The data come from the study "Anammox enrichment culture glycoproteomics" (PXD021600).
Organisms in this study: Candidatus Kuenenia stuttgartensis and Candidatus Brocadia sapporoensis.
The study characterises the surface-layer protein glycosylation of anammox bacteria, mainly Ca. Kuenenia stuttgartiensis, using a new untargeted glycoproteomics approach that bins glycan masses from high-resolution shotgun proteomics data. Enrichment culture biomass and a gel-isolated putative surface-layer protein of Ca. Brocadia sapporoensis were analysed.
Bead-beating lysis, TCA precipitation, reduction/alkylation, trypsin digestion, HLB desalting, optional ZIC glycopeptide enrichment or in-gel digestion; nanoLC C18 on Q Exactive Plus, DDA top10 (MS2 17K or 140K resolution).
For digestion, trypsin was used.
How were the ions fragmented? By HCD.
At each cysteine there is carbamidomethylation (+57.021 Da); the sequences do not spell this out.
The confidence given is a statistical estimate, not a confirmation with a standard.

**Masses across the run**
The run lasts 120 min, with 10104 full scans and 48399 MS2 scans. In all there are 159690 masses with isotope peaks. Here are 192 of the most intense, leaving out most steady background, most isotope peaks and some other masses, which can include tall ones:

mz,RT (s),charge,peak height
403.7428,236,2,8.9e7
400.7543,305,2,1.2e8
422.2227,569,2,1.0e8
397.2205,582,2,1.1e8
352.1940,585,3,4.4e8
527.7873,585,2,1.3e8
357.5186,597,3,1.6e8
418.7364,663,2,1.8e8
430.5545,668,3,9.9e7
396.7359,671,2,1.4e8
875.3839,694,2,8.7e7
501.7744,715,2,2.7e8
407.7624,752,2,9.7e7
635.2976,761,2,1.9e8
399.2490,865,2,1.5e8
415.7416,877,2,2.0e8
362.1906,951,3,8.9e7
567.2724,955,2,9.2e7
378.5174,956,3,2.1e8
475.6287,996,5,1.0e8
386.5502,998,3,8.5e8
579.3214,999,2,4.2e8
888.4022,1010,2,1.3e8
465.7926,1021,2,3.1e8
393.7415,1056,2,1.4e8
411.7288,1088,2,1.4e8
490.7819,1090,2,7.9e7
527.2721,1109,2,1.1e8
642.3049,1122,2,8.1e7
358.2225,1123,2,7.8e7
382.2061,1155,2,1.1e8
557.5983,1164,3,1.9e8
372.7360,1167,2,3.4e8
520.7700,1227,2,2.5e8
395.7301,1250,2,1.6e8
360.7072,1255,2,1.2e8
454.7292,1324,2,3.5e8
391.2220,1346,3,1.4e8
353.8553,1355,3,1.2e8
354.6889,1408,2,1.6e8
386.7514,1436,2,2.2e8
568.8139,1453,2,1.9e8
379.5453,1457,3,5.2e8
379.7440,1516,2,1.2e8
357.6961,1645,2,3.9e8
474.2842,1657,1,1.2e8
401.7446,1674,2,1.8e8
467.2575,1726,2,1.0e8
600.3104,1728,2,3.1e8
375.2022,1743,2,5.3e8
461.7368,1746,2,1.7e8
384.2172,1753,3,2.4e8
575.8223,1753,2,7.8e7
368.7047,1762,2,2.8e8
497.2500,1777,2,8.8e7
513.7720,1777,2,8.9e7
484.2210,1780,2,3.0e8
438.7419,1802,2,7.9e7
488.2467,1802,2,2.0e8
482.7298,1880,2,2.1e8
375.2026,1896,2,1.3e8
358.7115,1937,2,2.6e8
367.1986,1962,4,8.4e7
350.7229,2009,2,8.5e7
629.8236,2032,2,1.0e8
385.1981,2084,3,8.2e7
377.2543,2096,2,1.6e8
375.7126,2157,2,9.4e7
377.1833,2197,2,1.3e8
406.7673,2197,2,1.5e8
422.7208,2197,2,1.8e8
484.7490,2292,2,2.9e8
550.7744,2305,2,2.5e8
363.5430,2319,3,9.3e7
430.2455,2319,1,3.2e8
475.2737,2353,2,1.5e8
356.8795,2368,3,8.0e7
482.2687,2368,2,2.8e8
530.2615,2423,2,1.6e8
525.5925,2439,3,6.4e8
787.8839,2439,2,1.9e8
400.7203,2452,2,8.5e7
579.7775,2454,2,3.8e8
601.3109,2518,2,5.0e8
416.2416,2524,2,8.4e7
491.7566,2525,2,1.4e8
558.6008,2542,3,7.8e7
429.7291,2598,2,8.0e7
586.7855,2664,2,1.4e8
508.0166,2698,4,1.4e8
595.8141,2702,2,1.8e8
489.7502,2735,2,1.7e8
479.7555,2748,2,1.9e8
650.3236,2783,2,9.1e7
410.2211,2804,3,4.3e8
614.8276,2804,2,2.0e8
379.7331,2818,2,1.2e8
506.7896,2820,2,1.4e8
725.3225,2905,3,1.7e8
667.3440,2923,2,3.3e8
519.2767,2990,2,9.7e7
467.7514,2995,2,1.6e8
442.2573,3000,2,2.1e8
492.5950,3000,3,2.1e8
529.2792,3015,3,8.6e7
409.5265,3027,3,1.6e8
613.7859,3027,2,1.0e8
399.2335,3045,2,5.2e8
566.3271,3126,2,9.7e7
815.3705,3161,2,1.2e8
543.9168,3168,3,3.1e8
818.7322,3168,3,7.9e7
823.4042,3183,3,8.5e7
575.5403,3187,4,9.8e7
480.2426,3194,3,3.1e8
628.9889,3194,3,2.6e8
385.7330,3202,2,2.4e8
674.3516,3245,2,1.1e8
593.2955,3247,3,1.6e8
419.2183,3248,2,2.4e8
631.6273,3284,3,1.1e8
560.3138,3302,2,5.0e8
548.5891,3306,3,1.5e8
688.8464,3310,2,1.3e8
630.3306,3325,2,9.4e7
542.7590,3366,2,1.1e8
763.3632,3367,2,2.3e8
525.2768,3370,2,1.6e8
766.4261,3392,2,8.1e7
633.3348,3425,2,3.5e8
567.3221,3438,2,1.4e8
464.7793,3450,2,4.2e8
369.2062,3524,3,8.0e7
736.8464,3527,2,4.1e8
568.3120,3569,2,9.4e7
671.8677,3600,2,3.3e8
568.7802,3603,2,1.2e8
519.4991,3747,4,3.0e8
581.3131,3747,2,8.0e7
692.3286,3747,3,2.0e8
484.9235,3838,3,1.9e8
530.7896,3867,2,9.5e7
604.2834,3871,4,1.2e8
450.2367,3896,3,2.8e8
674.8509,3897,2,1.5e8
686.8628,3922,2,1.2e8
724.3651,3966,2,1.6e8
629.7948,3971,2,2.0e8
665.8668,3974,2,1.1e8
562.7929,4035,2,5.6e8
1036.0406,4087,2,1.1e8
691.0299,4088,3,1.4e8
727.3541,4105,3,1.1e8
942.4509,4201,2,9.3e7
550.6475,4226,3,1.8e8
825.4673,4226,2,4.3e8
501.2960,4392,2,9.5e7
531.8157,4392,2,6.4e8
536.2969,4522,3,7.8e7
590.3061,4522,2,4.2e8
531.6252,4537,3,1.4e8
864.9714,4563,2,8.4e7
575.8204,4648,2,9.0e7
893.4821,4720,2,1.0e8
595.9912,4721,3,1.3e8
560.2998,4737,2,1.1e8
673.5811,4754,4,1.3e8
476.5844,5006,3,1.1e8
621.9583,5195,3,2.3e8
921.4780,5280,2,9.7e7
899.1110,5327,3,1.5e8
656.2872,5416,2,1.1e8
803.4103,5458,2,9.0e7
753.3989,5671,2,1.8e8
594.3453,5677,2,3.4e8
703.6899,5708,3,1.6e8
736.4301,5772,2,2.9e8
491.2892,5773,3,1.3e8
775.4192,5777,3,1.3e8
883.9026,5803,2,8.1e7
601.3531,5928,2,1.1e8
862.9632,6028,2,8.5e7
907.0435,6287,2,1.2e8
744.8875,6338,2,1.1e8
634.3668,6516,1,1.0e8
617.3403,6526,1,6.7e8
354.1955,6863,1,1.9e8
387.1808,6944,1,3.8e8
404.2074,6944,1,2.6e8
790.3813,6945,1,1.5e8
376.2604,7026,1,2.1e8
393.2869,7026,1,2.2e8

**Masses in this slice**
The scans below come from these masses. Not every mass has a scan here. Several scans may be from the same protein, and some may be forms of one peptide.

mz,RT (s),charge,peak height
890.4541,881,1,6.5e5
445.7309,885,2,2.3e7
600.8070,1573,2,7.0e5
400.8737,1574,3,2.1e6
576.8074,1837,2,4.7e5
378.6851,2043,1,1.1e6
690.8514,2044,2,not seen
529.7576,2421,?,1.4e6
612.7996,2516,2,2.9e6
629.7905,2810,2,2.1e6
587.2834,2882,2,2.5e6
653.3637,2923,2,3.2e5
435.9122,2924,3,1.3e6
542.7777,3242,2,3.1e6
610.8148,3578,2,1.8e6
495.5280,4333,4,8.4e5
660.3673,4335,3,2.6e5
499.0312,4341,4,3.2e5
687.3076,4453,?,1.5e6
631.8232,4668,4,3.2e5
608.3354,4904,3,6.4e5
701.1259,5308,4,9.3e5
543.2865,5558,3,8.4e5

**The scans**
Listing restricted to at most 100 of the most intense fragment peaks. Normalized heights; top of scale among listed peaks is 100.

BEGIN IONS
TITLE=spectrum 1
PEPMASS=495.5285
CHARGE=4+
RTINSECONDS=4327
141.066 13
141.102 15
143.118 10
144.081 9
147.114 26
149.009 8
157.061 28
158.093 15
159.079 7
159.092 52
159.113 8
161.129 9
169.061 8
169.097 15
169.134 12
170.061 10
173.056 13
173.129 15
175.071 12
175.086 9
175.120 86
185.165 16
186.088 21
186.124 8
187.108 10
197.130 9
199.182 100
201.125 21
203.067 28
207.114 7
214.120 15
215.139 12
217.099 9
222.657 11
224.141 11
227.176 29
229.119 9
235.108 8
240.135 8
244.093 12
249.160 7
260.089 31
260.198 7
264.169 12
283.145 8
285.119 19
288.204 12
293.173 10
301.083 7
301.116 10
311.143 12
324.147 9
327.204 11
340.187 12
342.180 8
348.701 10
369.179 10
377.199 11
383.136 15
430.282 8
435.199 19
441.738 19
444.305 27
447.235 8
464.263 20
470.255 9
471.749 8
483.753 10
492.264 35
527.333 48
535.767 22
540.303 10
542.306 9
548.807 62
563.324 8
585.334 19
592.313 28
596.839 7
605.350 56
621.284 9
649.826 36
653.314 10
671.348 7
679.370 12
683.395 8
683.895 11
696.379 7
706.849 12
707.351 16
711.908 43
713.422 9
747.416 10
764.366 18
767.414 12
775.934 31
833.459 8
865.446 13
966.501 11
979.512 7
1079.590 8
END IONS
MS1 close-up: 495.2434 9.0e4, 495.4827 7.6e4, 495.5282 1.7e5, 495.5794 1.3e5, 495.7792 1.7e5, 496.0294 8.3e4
Fragment matches: 199.18 = a2, 175.12 = y1, 548.81 = y8(2+), 605.35 = y9(2+), 159.09 = imm(W), 711.91 = y12(2+), 492.26 = y7(2+), 260.09 = internal-SDG, 775.93 = y14(2+), 227.18 = b2, 203.07 = internal-SD, 444.31 = y3, 201.13 = internal-IS, 186.09 = internal-GAG, 441.74 = y6(2+), 214.12 = internal-GGV, 173.13 = internal-IS-CO, 158.09 = y1-NH3, 865.45 = y6-NH3, 173.06 = internal-DG, 244.09 = internal-DGA, 175.07 = internal-SD-CO, 215.14 = internal-IT, 340.19 = y5-NH3(2+), 679.37 = y5-NH3, 767.41 = y14-NH3(2+), 327.20 = internal-GGVI, 966.50 = y7-NH3, 683.90 = y11(2+) 13C, 222.66 = y3(2+), 348.70 = y5(2+), 483.75 = y7-NH3(2+), 747.42 = y13(2+), 301.12 = internal-DGAG, 542.31 = y4-NH3, 197.13 = internal-IT-H2O, 229.12 = internal-DL, 324.15 = internal-WH, 683.40 = y11(2+), 833.46 = y15(2+), 596.84 = y9-NH3(2+), 671.35 = b8
Match: IISDGAGGVIITWHDLRR
Confidence: high
Other possibilities: none
From: Exported protein (KsCSTR_01660, Q1PUX8, Kuenenia stuttgartiensis)

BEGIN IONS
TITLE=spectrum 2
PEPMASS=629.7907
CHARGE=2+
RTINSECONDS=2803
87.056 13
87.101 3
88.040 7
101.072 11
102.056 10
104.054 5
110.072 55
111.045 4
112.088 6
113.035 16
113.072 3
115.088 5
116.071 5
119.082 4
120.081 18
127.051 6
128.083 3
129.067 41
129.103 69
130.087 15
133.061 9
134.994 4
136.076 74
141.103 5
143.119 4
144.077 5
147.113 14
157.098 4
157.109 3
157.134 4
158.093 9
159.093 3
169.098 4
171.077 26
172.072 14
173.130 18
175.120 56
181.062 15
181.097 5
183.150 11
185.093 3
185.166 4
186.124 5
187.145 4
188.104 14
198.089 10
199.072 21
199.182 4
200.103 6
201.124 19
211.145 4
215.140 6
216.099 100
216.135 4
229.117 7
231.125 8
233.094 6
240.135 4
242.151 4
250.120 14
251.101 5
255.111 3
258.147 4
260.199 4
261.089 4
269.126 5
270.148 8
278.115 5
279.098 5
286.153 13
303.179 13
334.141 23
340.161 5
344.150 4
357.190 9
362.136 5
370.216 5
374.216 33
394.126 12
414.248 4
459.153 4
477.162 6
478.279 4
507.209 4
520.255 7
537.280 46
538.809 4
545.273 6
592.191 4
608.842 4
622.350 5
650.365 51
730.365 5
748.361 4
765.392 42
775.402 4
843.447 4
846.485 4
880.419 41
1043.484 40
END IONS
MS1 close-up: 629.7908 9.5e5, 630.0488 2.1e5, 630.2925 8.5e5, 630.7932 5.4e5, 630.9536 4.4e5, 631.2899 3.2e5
Fragment matches: 216.10 = b2, 136.08 = imm(Y), 175.12 = y1, 650.37 = y5, 537.28 = y4, 765.39 = y6, 880.42 = y7, 1043.48 = y8, 374.22 = y3, 199.07 = b2-NH3, 201.12 = internal-DL-CO, 188.10 = a2, 250.12 = internal-NY-CO, 87.06 = imm(N), 286.15 = y2-NH3, 303.18 = y2, 394.13 = internal-YDD, 101.07 = imm(Q), 198.09 = b2-H2O, 158.09 = y1-NH3, 357.19 = y3-NH3, 88.04 = imm(D), 520.26 = y4-NH3, 229.12 = internal-DL, 477.16 = b4-NH3, 112.09 = imm(R-NH3), 200.10 = internal-AQ, 278.12 = internal-NY, 362.14 = b3-NH3, 279.10 = internal-YD, 748.36 = y6-NH3, 592.19 = b5-NH3, 507.21 = internal-YDDL, 157.11 = y1-H2O
Match: TNYDDLYAQR
Confidence: high
Other possibilities: none
From: Exported protein (KsCSTR_01660, Q1PUX8, Kuenenia stuttgartiensis)

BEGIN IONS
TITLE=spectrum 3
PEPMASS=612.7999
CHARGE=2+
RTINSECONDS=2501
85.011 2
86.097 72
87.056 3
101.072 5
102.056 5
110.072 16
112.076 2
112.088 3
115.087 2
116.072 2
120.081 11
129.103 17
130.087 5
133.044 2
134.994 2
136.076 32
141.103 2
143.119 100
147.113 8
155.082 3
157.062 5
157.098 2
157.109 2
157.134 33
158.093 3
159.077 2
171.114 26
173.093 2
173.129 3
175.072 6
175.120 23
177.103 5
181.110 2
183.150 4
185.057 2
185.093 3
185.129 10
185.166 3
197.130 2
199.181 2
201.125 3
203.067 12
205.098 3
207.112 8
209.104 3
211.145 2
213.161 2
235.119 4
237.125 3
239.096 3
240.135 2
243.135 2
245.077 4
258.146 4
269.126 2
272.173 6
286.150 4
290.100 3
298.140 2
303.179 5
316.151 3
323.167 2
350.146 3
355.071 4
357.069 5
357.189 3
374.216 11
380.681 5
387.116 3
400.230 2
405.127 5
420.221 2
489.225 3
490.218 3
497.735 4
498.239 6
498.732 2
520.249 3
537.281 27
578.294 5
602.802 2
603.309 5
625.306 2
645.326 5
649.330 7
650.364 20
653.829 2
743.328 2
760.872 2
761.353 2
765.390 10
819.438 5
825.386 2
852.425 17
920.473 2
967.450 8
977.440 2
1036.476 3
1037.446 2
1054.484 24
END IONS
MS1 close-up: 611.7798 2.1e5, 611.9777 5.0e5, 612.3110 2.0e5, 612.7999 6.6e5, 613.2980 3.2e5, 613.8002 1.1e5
Fragment matches: 143.12 = a2, 86.10 = imm(L/I), 136.08 = imm(Y), 537.28 = y4, 171.11 = b2, 1054.48 = y9, 175.12 = y1, 650.36 = y5, 852.43 = y7, 203.07 = internal-SD, 374.22 = y3, 765.39 = y6, 967.45 = y8, 175.07 = internal-SD-CO, 405.13 = internal-SDSD, 101.07 = imm(Q), 303.18 = y2, 258.15 = b3, 286.15 = y2-NH3, 158.09 = y1-NH3, 112.09 = imm(R-NH3), 1036.48 = y9-H2O, 316.15 = internal-ISD, 201.13 = internal-IS, 357.19 = y3-NH3, 520.25 = y4-NH3, 290.10 = internal-SDS, 173.13 = internal-IS-CO, 185.06 = internal-SD-H2O, 298.14 = internal-ISD-H2O, 240.14 = b3-H2O, 157.11 = y1-H2O
Match: GISDSDIYAQR
Confidence: high
Other possibilities: none
From: Exported protein (KsCSTR_01660, Q1PUX8, Kuenenia stuttgartiensis)

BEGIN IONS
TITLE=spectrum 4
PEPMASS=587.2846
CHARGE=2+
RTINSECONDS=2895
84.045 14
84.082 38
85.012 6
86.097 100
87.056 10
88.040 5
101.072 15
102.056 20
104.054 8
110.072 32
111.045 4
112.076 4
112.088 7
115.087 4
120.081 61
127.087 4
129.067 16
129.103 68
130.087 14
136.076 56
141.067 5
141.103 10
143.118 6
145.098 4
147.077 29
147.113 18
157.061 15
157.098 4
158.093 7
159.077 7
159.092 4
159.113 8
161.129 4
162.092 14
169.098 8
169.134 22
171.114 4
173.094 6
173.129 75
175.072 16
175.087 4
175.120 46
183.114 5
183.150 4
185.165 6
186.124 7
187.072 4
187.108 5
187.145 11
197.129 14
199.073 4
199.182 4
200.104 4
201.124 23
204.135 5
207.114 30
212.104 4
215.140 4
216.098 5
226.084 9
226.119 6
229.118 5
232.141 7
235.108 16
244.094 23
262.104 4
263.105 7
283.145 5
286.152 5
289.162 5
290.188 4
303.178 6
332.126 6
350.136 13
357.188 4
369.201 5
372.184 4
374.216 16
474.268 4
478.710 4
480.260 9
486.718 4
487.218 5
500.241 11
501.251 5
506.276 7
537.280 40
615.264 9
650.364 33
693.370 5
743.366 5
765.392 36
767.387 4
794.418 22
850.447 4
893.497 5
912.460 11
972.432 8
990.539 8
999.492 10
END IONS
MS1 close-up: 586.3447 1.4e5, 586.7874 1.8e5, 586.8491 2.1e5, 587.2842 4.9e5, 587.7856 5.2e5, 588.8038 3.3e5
Fragment matches: 86.10 = imm(L/I), 120.08 = imm(F), 136.08 = imm(Y), 175.12 = y1, 537.28 = y4, 765.39 = y6, 650.36 = y5, 147.08 = a2, 244.09 = b3-H2O, 175.07 = b2, 374.22 = y3, 157.06 = b2-H2O, 101.07 = imm(Q), 84.05 = imm(Q-NH3), 350.14 = internal-SFD, 912.46 = y7, 999.49 = y8, 158.09 = y1-NH3, 112.09 = imm(R-NH3), 332.13 = internal-SFD-H2O, 303.18 = y2, 286.15 = y2-NH3, 88.04 = imm(D), 357.19 = y3-NH3, 262.10 = b3
Match: SSSFDIYAQR
Confidence: high
Other possibilities: none
From: Exported protein (KsCSTR_01660, Q1PUX8, Kuenenia stuttgartiensis)

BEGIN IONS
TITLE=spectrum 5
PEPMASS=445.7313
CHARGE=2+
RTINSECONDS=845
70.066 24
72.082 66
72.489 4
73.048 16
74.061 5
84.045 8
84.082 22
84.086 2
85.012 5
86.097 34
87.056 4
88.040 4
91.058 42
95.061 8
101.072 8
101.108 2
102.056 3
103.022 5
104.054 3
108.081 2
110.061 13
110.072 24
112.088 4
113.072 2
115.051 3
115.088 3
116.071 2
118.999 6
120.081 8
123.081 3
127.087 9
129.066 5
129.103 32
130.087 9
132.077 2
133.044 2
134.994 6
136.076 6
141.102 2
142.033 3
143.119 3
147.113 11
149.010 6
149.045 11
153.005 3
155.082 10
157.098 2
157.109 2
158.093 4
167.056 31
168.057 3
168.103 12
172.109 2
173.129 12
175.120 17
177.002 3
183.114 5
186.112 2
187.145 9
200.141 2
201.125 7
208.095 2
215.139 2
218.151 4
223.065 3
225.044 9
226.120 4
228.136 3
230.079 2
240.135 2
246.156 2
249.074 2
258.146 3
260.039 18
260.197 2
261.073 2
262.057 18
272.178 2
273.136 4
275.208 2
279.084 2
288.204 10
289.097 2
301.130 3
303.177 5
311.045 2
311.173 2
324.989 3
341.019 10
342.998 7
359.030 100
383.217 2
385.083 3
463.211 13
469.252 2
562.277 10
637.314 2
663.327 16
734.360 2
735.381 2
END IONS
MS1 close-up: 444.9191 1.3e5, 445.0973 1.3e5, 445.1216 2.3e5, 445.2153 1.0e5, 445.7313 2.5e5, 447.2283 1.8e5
Fragment matches: 72.08 = imm(V), 175.12 = y1, 663.33 = y6, 463.21 = y4, 562.28 = y5, 101.07 = a2, 129.07 = b2, 74.06 = imm(T), 303.18 = y3, 158.09 = y1-NH3, 112.09 = imm(R-NH3), 228.14 = b3, 311.17 = b4-H2O, 133.04 = imm(C(cam)), 157.11 = y1-H2O, 200.14 = a3, 246.16 = y2
Match: AGVTVCGAR
Confidence: high
Other possibilities: none
From: Exported protein (KsCSTR_01660, Q1PUX8, Kuenenia stuttgartiensis)

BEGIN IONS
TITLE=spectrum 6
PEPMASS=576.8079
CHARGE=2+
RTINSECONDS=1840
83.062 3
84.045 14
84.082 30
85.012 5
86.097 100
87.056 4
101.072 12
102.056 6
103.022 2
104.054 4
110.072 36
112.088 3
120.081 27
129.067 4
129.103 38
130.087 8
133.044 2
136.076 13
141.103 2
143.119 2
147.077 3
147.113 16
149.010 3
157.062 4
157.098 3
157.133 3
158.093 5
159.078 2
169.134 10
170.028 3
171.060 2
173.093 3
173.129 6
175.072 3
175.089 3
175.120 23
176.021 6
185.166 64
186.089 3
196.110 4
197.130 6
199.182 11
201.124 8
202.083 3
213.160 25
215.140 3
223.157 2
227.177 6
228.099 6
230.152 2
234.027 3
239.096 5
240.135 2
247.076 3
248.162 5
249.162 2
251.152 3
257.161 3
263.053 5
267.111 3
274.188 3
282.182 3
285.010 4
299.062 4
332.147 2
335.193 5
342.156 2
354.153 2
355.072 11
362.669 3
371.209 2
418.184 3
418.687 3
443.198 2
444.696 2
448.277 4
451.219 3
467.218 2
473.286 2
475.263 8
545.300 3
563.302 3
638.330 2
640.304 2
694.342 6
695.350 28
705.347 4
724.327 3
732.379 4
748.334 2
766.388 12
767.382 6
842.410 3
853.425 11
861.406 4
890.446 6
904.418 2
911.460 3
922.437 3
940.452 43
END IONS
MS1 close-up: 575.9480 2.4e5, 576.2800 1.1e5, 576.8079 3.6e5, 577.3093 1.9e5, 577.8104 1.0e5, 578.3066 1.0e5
Fragment matches: 86.10 = imm(L/I), 185.17 = a2, 940.45 = y9, 695.35 = y6, 213.16 = b2, 175.12 = y1, 136.08 = imm(Y), 101.07 = internal-AG-CO, 766.39 = y7, 853.43 = y8, 475.26 = y4, 201.12 = internal-LS, 173.13 = internal-LS-CO, 158.09 = y1-NH3, 87.06 = imm(N), 157.06 = internal-SS-H2O, 129.07 = internal-AG, 861.41 = b9-H2O, 112.09 = imm(R-NH3), 147.08 = internal-SS-CO, 922.44 = y9-H2O, 282.18 = b3-H2O, 274.19 = y2, 175.07 = internal-SS, 202.08 = internal-SN, 257.16 = y2-NH3, 638.33 = y5, 159.08 = internal-SA, 371.21 = y3-NH3
Match: VLSSAGYSNVR
Confidence: high
Other possibilities: none
From: Putative CheW like chemotaxis response regulatory protein (cheV, Q1PYY0, Kuenenia stuttgartiensis)
Apparently also in the isolation window: FGHHGGNQPVMDLSTK/3 at m/z 575.61, with 147.11 = y1, 248.16 = y2, 335.19 = y3, 342.16 = b3, 448.28 = y4, 563.30 = y5, 694.34 = y6

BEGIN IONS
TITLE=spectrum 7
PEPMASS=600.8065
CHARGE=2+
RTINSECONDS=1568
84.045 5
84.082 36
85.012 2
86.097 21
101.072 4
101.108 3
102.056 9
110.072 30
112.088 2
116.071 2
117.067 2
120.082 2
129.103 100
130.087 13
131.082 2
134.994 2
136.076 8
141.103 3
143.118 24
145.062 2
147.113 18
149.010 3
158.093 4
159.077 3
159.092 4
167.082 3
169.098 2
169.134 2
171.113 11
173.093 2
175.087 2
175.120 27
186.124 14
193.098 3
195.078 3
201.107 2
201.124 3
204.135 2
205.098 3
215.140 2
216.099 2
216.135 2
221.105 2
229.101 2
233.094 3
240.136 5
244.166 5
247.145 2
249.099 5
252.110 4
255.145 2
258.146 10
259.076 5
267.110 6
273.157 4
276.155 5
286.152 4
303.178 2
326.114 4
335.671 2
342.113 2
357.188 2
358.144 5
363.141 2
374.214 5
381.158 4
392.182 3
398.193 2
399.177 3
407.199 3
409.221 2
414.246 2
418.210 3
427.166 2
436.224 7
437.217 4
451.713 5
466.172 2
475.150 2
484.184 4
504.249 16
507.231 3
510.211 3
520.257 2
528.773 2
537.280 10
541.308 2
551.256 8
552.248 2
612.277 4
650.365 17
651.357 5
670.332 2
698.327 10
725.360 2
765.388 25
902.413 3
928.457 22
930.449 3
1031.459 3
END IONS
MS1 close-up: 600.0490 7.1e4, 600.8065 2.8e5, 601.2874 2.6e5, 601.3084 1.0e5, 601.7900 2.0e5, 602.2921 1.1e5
Fragment matches: 84.08 = imm(K-NH3), 175.12 = y1, 765.39 = y6, 928.46 = y7, 86.10 = imm(L/I), 650.37 = y5, 537.28 = y4, 136.08 = imm(Y), 551.26 = b5, 436.22 = b4, 84.05 = imm(Q-NH3), 374.21 = y3, 273.16 = b3, 158.09 = y1-NH3, 286.15 = y2-NH3, 101.07 = imm(Q), 418.21 = b4-H2O, 101.11 = imm(K), 392.18 = internal-YDI, 520.26 = y4-NH3, 112.09 = imm(R-NH3), 357.19 = y3-NH3, 528.77 = y8(2+), 255.15 = b3-H2O, 145.06 = b2, 303.18 = y2, 117.07 = a2
Match: SGKYDIYAQR
Confidence: high
Other possibilities: none
From: Exported protein (KsCSTR_01660, Q1PUX8, Kuenenia stuttgartiensis)
Apparently also in the isolation window: AVEHNFPMEK/2 at m/z 601.29, with 147.11 = y1, 171.11 = b2, 276.16 = y2, 407.20 = y3, 437.22 = b4, 504.25 = y4, 698.33 = b6, 1031.46 = y8

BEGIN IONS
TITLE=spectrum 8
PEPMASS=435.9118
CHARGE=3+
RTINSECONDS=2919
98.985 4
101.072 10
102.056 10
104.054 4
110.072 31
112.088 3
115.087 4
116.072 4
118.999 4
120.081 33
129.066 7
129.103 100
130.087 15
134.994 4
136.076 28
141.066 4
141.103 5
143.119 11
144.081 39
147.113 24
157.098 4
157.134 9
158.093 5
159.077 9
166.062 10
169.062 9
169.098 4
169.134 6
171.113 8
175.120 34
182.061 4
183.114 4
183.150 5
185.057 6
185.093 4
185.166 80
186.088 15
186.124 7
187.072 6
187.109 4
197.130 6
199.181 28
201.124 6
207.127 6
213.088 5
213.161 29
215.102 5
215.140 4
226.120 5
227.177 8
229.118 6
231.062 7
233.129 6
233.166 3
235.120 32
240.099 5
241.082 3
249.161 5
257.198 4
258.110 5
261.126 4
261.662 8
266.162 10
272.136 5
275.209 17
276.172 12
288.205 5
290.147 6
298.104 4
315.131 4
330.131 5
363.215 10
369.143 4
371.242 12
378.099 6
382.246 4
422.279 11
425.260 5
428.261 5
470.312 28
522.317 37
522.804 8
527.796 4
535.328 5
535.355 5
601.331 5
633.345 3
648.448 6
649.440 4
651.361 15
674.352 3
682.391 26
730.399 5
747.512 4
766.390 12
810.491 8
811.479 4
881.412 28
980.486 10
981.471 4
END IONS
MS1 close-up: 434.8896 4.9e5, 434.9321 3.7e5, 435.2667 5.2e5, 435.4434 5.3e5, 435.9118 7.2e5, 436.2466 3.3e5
Fragment matches: 185.17 = a2, 522.32 = y4, 175.12 = y1, 110.07 = imm(H), 213.16 = b2, 881.41 = y7, 651.36 = y5, 766.39 = y6, 102.06 = imm(E), 980.49 = y8, 261.66 = y4(2+), 158.09 = y1-NH3, 288.21 = y2, 330.13 = internal-VDD, 425.26 = y3, 112.09 = imm(R-NH3), 633.35 = y5-H2O
Match: VLIVDDEPHIR
Confidence: high
Other possibilities: none
From: Response regulatory domain-containing protein (KsCSTR_42160, Q1PXG1, Kuenenia stuttgartiensis)

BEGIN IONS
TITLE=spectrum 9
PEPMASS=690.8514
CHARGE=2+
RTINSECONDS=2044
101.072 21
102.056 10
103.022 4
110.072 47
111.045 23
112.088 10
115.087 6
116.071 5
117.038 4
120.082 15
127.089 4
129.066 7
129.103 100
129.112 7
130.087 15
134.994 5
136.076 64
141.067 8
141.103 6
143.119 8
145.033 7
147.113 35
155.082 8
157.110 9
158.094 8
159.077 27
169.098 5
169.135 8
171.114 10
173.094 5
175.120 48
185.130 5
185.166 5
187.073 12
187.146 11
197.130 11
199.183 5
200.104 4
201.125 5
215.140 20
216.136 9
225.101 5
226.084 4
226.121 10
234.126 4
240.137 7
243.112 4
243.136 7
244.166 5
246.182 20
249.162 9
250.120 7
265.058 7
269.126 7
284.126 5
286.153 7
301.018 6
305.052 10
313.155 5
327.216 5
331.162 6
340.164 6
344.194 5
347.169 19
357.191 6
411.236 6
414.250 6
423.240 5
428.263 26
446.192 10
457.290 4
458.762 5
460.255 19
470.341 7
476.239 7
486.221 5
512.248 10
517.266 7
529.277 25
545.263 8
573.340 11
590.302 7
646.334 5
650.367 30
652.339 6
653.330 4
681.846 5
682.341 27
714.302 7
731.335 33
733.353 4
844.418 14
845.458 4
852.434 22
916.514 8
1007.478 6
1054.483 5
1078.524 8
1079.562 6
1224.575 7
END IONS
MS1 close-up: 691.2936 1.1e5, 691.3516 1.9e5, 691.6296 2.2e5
Relative to scan 3, this peptide measures about 156.10 Da heavier. Recurring here: scan 3's y1, y5, y7 and y9. Moved by the same mass: scan 3's b2 to 327.22 (b3 here), b3 to 414.25 (b4 here).
Fragment matches: 136.08 = imm(Y), 175.12 = y1, 731.34 = b7, 650.37 = y5, 682.34 = precursor-NH3(2+), 529.28 = b5, 852.43 = y7, 101.07 = imm(Q), 844.42 = b8, 112.09 = imm(R-NH3), 512.25 = b5-NH3, 157.11 = y1-H2O, 158.09 = y1-NH3, 1078.52 = b10, 1224.58 = y11, 714.30 = b7-NH3, 129.11 = a1, 286.15 = y2-NH3, 414.25 = b4, 1007.48 = b9, 357.19 = y3-NH3, 681.85 = precursor-H2O(2+), 327.22 = b3, 1054.48 = y9
Match: RGISDSDIYAQR
Confidence: high
Other possibilities: none
From: Exported protein (KsCSTR_01660, Q1PUX8, Kuenenia stuttgartiensis)

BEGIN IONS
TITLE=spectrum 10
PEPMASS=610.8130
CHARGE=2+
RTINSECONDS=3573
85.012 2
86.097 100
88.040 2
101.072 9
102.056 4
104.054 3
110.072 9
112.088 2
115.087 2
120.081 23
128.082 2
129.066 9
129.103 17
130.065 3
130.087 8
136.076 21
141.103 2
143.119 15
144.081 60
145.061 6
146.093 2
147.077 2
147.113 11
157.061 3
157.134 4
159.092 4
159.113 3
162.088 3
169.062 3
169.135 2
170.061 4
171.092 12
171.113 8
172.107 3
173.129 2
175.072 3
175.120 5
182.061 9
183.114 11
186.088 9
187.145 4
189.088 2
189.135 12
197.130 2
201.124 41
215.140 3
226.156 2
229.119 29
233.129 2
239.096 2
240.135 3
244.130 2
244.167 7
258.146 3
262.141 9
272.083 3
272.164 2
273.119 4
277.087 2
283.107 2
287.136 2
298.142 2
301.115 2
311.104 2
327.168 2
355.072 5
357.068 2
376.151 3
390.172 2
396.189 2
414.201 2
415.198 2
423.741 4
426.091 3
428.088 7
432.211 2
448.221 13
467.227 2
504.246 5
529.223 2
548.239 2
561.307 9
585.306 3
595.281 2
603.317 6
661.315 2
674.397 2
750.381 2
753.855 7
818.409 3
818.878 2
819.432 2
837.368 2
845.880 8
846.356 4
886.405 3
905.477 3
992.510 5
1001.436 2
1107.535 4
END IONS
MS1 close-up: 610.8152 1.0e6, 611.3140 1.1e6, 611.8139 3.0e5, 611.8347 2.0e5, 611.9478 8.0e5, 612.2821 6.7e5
Fragment matches: 86.10 = imm(L/I), 201.12 = a2, 229.12 = b2, 129.10 = y1-H2O, 448.22 = y3, 147.11 = y1, 561.31 = y4, 262.14 = y2, 130.09 = y1-NH3, 992.51 = y9, 159.09 = imm(W), 1107.54 = y10, 905.48 = y8, 240.14 = internal-GSI-H2O, 258.15 = internal-GSI, 244.13 = y2-H2O, 88.04 = imm(D), 298.14 = b3-H2O, 415.20 = internal-LWD, 529.22 = b6-H2O, 674.40 = y5
Match: IDSSGSILWDK
Confidence: high
Other possibilities: none
From: Exported protein (KsCSTR_01660, Q1PUX8, Kuenenia stuttgartiensis)

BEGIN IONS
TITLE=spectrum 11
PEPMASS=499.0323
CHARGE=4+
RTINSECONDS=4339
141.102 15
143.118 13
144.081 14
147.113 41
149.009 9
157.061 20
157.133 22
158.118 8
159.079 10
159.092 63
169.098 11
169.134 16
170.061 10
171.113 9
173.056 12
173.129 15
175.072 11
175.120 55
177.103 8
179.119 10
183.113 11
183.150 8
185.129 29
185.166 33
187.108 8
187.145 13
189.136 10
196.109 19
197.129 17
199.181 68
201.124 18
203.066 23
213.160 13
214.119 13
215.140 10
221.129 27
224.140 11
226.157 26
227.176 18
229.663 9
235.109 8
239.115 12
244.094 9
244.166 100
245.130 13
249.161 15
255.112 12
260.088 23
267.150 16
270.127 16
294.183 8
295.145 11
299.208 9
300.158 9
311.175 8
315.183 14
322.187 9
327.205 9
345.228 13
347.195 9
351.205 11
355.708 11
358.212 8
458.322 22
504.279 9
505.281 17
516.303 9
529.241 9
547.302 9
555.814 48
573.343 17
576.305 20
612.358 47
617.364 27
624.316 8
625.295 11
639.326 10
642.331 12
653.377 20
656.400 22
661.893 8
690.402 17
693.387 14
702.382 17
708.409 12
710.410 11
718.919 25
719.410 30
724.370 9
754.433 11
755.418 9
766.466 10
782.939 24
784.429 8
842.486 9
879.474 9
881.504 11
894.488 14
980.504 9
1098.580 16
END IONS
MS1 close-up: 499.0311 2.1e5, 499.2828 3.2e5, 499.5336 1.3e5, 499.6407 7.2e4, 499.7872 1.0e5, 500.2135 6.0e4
Against scan 1, the neutral mass is about 14.02 Da heavier. Recurring here: that scan's b2 and y1. Moved by the same mass, divided by the ion's charge: that scan's y3 to 458.32, y3(2+) to 229.66, y5(2+) to 355.71, y8(2+) to 555.81, y9(2+) to 612.36.
Fragment matches: 199.18 = a2, 159.09 = imm(W), 175.12 = y1, 555.81 = y8(2+), 612.36 = y9(2+), 718.92 = y12(2+), 782.94 = y14(2+), 260.09 = internal-SDG, 458.32 = y3, 653.38 = y10-NH3(2+), 227.18 = b2, 690.40 = y11(2+), 573.34 = y4, 693.39 = y5-NH3, 214.12 = internal-GGV, 754.43 = y13(2+), 355.71 = y5(2+), 710.41 = y5, 327.21 = internal-GGVI, 980.50 = y7-NH3, 547.30 = y8-NH3(2+), 244.09 = internal-DGA, 229.66 = y3(2+), 347.20 = y5-NH3(2+), 661.89 = y10(2+)
Match: IISDGAGGVIITWHDLR[+14.0157]R
Confidence: medium
Other possibilities: IISDGAGGVIITWHDLRR[+14.0157] (very low)
The site of the modification is ambiguous.
From: Exported protein (KsCSTR_01660, Q1PUX8, Kuenenia stuttgartiensis)

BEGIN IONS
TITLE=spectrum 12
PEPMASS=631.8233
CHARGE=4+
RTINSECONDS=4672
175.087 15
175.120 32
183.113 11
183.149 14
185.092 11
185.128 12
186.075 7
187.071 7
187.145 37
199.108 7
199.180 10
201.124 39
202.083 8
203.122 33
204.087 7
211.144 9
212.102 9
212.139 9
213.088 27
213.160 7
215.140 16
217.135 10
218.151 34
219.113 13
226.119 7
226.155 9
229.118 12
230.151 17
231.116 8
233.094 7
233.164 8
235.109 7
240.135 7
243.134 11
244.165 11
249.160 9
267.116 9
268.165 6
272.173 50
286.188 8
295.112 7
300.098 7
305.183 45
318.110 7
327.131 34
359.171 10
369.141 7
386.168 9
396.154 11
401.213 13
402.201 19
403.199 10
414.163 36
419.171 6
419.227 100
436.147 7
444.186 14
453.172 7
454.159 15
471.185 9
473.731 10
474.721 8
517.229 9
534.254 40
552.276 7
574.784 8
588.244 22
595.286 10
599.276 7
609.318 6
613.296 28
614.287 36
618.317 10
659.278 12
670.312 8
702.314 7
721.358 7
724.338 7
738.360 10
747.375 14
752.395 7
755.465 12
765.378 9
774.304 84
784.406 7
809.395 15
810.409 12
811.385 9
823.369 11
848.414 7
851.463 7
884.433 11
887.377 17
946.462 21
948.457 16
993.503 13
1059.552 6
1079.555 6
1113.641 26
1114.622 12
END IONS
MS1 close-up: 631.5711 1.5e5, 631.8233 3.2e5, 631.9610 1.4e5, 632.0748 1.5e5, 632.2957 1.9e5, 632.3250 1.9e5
Fragment matches: 774.30 = b8, 201.12 = y2-NH3, 218.15 = y2, 1113.64 = y10, 588.24 = b6, 887.38 = b9, 444.19 = b4, 659.28 = b7, 755.47 = y7
Match: RGDDSGADIYMTKPFNPDVIIAK as its M+1 isotope
Confidence: medium
Other possibilities: none
From: Response regulatory domain-containing protein (KsCSTR_42160, Q1PXG1, Kuenenia stuttgartiensis), if the peptide is right

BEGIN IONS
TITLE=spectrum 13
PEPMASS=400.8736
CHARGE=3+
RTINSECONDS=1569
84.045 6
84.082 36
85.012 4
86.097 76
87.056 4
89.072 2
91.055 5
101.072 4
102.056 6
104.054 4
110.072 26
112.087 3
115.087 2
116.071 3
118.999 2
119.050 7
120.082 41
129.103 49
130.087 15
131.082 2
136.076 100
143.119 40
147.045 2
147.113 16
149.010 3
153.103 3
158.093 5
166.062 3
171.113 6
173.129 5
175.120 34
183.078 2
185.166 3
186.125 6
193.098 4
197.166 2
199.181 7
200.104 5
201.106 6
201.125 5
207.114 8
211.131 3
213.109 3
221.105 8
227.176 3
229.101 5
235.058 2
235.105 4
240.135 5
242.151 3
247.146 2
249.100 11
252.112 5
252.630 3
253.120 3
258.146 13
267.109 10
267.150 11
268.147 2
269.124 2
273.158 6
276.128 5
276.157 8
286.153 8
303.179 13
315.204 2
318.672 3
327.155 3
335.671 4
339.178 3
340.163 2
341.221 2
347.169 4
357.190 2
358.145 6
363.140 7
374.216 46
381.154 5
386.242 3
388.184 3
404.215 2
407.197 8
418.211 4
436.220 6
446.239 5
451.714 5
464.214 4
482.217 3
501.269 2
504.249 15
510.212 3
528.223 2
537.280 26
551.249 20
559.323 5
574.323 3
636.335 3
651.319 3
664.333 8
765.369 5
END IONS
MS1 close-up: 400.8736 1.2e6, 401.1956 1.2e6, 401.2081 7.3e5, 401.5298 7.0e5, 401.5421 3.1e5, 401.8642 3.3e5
The same neutral mass as scan 7, in a different charge state and at about the same time. Recurring here: scan 7's b3, b4, b5, y1, y2, y3 and y4.
Fragment matches: 136.08 = imm(Y), 86.10 = imm(L/I), 374.22 = y3, 84.08 = imm(K-NH3), 175.12 = y1, 537.28 = y4, 551.25 = b5, 303.18 = y2, 286.15 = y2-NH3, 664.33 = b6, 407.20 = internal-KYD, 273.16 = b3, 84.05 = imm(Q-NH3), 436.22 = b4, 276.13 = b5(2+), 158.09 = y1-NH3, 101.07 = imm(Q), 418.21 = b4-H2O, 464.21 = internal-GKYD, 112.09 = imm(R-NH3), 636.34 = a6, 357.19 = y3-NH3
Match: SGKYDIYAQR
Confidence: high
Other possibilities: none
From: Exported protein (KsCSTR_01660, Q1PUX8, Kuenenia stuttgartiensis)

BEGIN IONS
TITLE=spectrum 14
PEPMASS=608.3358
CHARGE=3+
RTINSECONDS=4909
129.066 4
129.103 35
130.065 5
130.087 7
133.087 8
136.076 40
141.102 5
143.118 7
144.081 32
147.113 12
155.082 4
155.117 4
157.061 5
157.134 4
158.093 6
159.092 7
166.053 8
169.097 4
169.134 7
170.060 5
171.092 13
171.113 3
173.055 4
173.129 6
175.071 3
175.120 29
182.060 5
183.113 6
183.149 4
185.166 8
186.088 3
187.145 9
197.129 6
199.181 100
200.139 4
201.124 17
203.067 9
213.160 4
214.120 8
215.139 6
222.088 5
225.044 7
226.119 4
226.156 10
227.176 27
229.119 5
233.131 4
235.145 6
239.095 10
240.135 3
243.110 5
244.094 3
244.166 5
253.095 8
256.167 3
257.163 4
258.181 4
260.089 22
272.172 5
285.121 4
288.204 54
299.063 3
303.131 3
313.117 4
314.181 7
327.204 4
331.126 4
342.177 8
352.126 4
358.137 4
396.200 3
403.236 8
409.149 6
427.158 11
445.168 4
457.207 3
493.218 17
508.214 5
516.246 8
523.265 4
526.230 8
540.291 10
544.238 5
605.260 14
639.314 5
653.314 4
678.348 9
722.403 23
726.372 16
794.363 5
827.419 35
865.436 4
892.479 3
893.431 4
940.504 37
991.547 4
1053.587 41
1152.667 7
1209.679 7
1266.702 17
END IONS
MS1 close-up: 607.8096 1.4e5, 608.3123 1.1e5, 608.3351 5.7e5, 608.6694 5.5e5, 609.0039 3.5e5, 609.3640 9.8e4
Compared with scan 1, the neutral mass is about 156.10 Da lighter. Recurring here: that scan's b2 and y1. Shifted by that mass: scan 1's y3 to 288.20 (y2 here).
Fragment matches: 199.18 = a2, 288.20 = y2, 1053.59 = y8, 940.50 = y7, 827.42 = y6, 175.12 = y1, 227.18 = b2, 260.09 = internal-SDG, 1266.70 = y11, 726.37 = y5, 540.29 = y4, 214.12 = internal-GGV, 403.24 = y3, 1209.68 = y10, 159.09 = imm(W), 1152.67 = y9, 158.09 = y1-NH3, 243.11 = internal-GAGG, 327.20 = internal-GGVI, 523.27 = y4-NH3, 331.13 = internal-SDGA, 244.09 = internal-DGA, 186.09 = internal-GAG
Match: IISDGAGGVIITWHDLR
Confidence: high
Other possibilities: none
From: Exported protein (KsCSTR_01660, Q1PUX8, Kuenenia stuttgartiensis)

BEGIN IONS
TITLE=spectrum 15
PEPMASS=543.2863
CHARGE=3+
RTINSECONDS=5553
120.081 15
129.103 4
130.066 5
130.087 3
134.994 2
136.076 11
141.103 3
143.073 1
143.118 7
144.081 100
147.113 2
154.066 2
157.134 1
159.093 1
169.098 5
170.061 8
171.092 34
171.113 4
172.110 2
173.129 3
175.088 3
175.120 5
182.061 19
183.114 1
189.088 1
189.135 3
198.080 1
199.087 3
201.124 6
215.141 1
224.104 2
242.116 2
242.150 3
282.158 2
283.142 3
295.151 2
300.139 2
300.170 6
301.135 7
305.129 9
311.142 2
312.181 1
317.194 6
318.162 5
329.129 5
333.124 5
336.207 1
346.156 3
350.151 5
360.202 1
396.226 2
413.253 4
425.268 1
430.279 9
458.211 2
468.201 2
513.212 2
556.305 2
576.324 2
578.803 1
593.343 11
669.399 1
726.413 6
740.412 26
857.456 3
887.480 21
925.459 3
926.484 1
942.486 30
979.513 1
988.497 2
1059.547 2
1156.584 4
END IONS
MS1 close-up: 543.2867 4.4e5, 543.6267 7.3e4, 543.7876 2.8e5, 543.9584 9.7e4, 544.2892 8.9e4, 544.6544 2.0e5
Fragment matches: 143.12 = a2, 726.41 = y6, 175.12 = y1, 1156.58 = y10, 171.11 = b2, 857.46 = y7, 988.50 = y8, 556.31 = y4, 295.15 = y2-NH3, 1059.55 = y9, 425.27 = y3, 312.18 = y2, 669.40 = y5, 578.80 = y10(2+)
Match: VATSLPAMMGLMLHR
Confidence: fairly high
Other possibilities: none
From: Putative CheW like chemotaxis response regulatory protein (cheV, Q1PYY0, Kuenenia stuttgartiensis)

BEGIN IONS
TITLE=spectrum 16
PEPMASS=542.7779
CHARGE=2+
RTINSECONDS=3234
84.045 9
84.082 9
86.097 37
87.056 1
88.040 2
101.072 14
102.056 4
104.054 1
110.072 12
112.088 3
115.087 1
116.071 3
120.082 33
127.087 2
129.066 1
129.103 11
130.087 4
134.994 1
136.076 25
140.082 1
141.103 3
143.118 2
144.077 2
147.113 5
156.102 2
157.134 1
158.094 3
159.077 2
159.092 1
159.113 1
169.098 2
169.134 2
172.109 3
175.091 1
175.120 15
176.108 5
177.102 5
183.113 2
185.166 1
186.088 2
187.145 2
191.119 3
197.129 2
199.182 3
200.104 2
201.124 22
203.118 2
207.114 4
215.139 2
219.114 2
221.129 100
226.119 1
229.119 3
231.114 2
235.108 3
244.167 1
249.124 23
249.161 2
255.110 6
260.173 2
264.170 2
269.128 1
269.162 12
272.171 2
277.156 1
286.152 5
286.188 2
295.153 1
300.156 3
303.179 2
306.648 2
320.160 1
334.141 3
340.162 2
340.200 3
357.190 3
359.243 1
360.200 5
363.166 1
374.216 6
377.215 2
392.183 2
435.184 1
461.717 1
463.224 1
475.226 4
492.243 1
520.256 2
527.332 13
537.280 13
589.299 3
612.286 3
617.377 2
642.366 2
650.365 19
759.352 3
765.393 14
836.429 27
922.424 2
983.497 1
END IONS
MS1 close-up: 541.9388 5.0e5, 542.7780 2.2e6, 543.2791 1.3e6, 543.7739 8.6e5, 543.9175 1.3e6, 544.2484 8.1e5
Fragment matches: 221.13 = a2, 86.10 = imm(L/I), 120.08 = imm(F), 836.43 = y7, 136.08 = imm(Y), 249.12 = b2, 201.12 = internal-DL-CO, 650.37 = y5, 175.12 = y1, 765.39 = y6, 101.07 = imm(Q), 537.28 = y4, 84.05 = imm(Q-NH3), 374.22 = y3, 286.15 = y2-NH3, 207.11 = internal-YA-CO, 158.09 = y1-NH3, 300.16 = internal-ADL, 229.12 = internal-DL, 235.11 = internal-YA, 191.12 = internal-FA-CO, 357.19 = y3-NH3, 334.14 = internal-FAD, 172.11 = internal-AQ-CO, 112.09 = imm(R-NH3), 303.18 = y2, 88.04 = imm(D), 200.10 = internal-AQ, 219.11 = internal-FA, 249.16 = internal-LY-CO, 520.26 = y4-NH3, 231.11 = b2-H2O, 392.18 = internal-DLY, 320.16 = b3, 463.22 = internal-ADLY, 435.18 = b4, 983.50 = y8, 363.17 = internal-YAQ, 277.16 = internal-LY
Match: TFADLYAQR
Confidence: high
Other possibilities: none
From: Exported protein (KsCSTR_01660, Q1PUX8, Kuenenia stuttgartiensis)

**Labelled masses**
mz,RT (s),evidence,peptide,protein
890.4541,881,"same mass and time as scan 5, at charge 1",AGVTVCGAR,Exported protein (Q1PUX8)
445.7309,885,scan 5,AGVTVCGAR,Exported protein (Q1PUX8)
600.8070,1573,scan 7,SGKYDIYAQR,Exported protein (Q1PUX8)
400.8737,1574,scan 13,SGKYDIYAQR,Exported protein (Q1PUX8)
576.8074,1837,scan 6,VLSSAGYSNVR,cheV
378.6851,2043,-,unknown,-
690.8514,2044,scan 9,RGISDSDIYAQR,Exported protein (Q1PUX8)
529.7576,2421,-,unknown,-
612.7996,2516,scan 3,GISDSDIYAQR,Exported protein (Q1PUX8)
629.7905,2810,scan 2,TNYDDLYAQR,Exported protein (Q1PUX8)
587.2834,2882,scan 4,SSSFDIYAQR,Exported protein (Q1PUX8)
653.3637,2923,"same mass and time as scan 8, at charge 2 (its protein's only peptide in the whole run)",VLIVDDEPHIR,Response regulatory domain-containing protein (Q1PXG1) (rests on one peptide)
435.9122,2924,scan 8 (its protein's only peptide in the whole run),VLIVDDEPHIR,Response regulatory domain-containing protein (Q1PXG1) (rests on one peptide)
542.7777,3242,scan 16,TFADLYAQR,Exported protein (Q1PUX8)
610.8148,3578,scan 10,IDSSGSILWDK,Exported protein (Q1PUX8)
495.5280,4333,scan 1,IISDGAGGVIITWHDLRR,Exported protein (Q1PUX8)
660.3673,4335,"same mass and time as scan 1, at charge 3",IISDGAGGVIITWHDLRR,Exported protein (Q1PUX8)
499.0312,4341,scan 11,IISDGAGGVIITWHDLR[+14.0157]R (site uncertain),Exported protein (Q1PUX8)
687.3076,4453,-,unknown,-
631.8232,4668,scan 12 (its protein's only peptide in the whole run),RGDDSGADIYMTKPFNPDVIIAK as its M+1 isotope (uncertain),"Response regulatory domain-containing protein (Q1PXG1), if the peptide is right (rests on one peptide)"
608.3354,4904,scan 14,IISDGAGGVIITWHDLR,Exported protein (Q1PUX8)
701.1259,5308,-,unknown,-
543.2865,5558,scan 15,VATSLPAMMGLMLHR,cheV

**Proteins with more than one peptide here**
- Scans 1, 2, 3, 4, 5, 7, 9, 10, 11, 13, 14 and 16: 10 peptides of Exported protein (KsCSTR_01660, Q1PUX8, Kuenenia stuttgartiensis). These scans cover residues 109-137, 182-191, 237-265, 344-353 and 398-407 of its 474 residues.
- Scans 6 and 15: 2 peptides of Putative CheW like chemotaxis response regulatory protein (cheV, Q1PYY0, Kuenenia stuttgartiensis). These scans cover residues 48-62 and 199-209 of its 316 residues.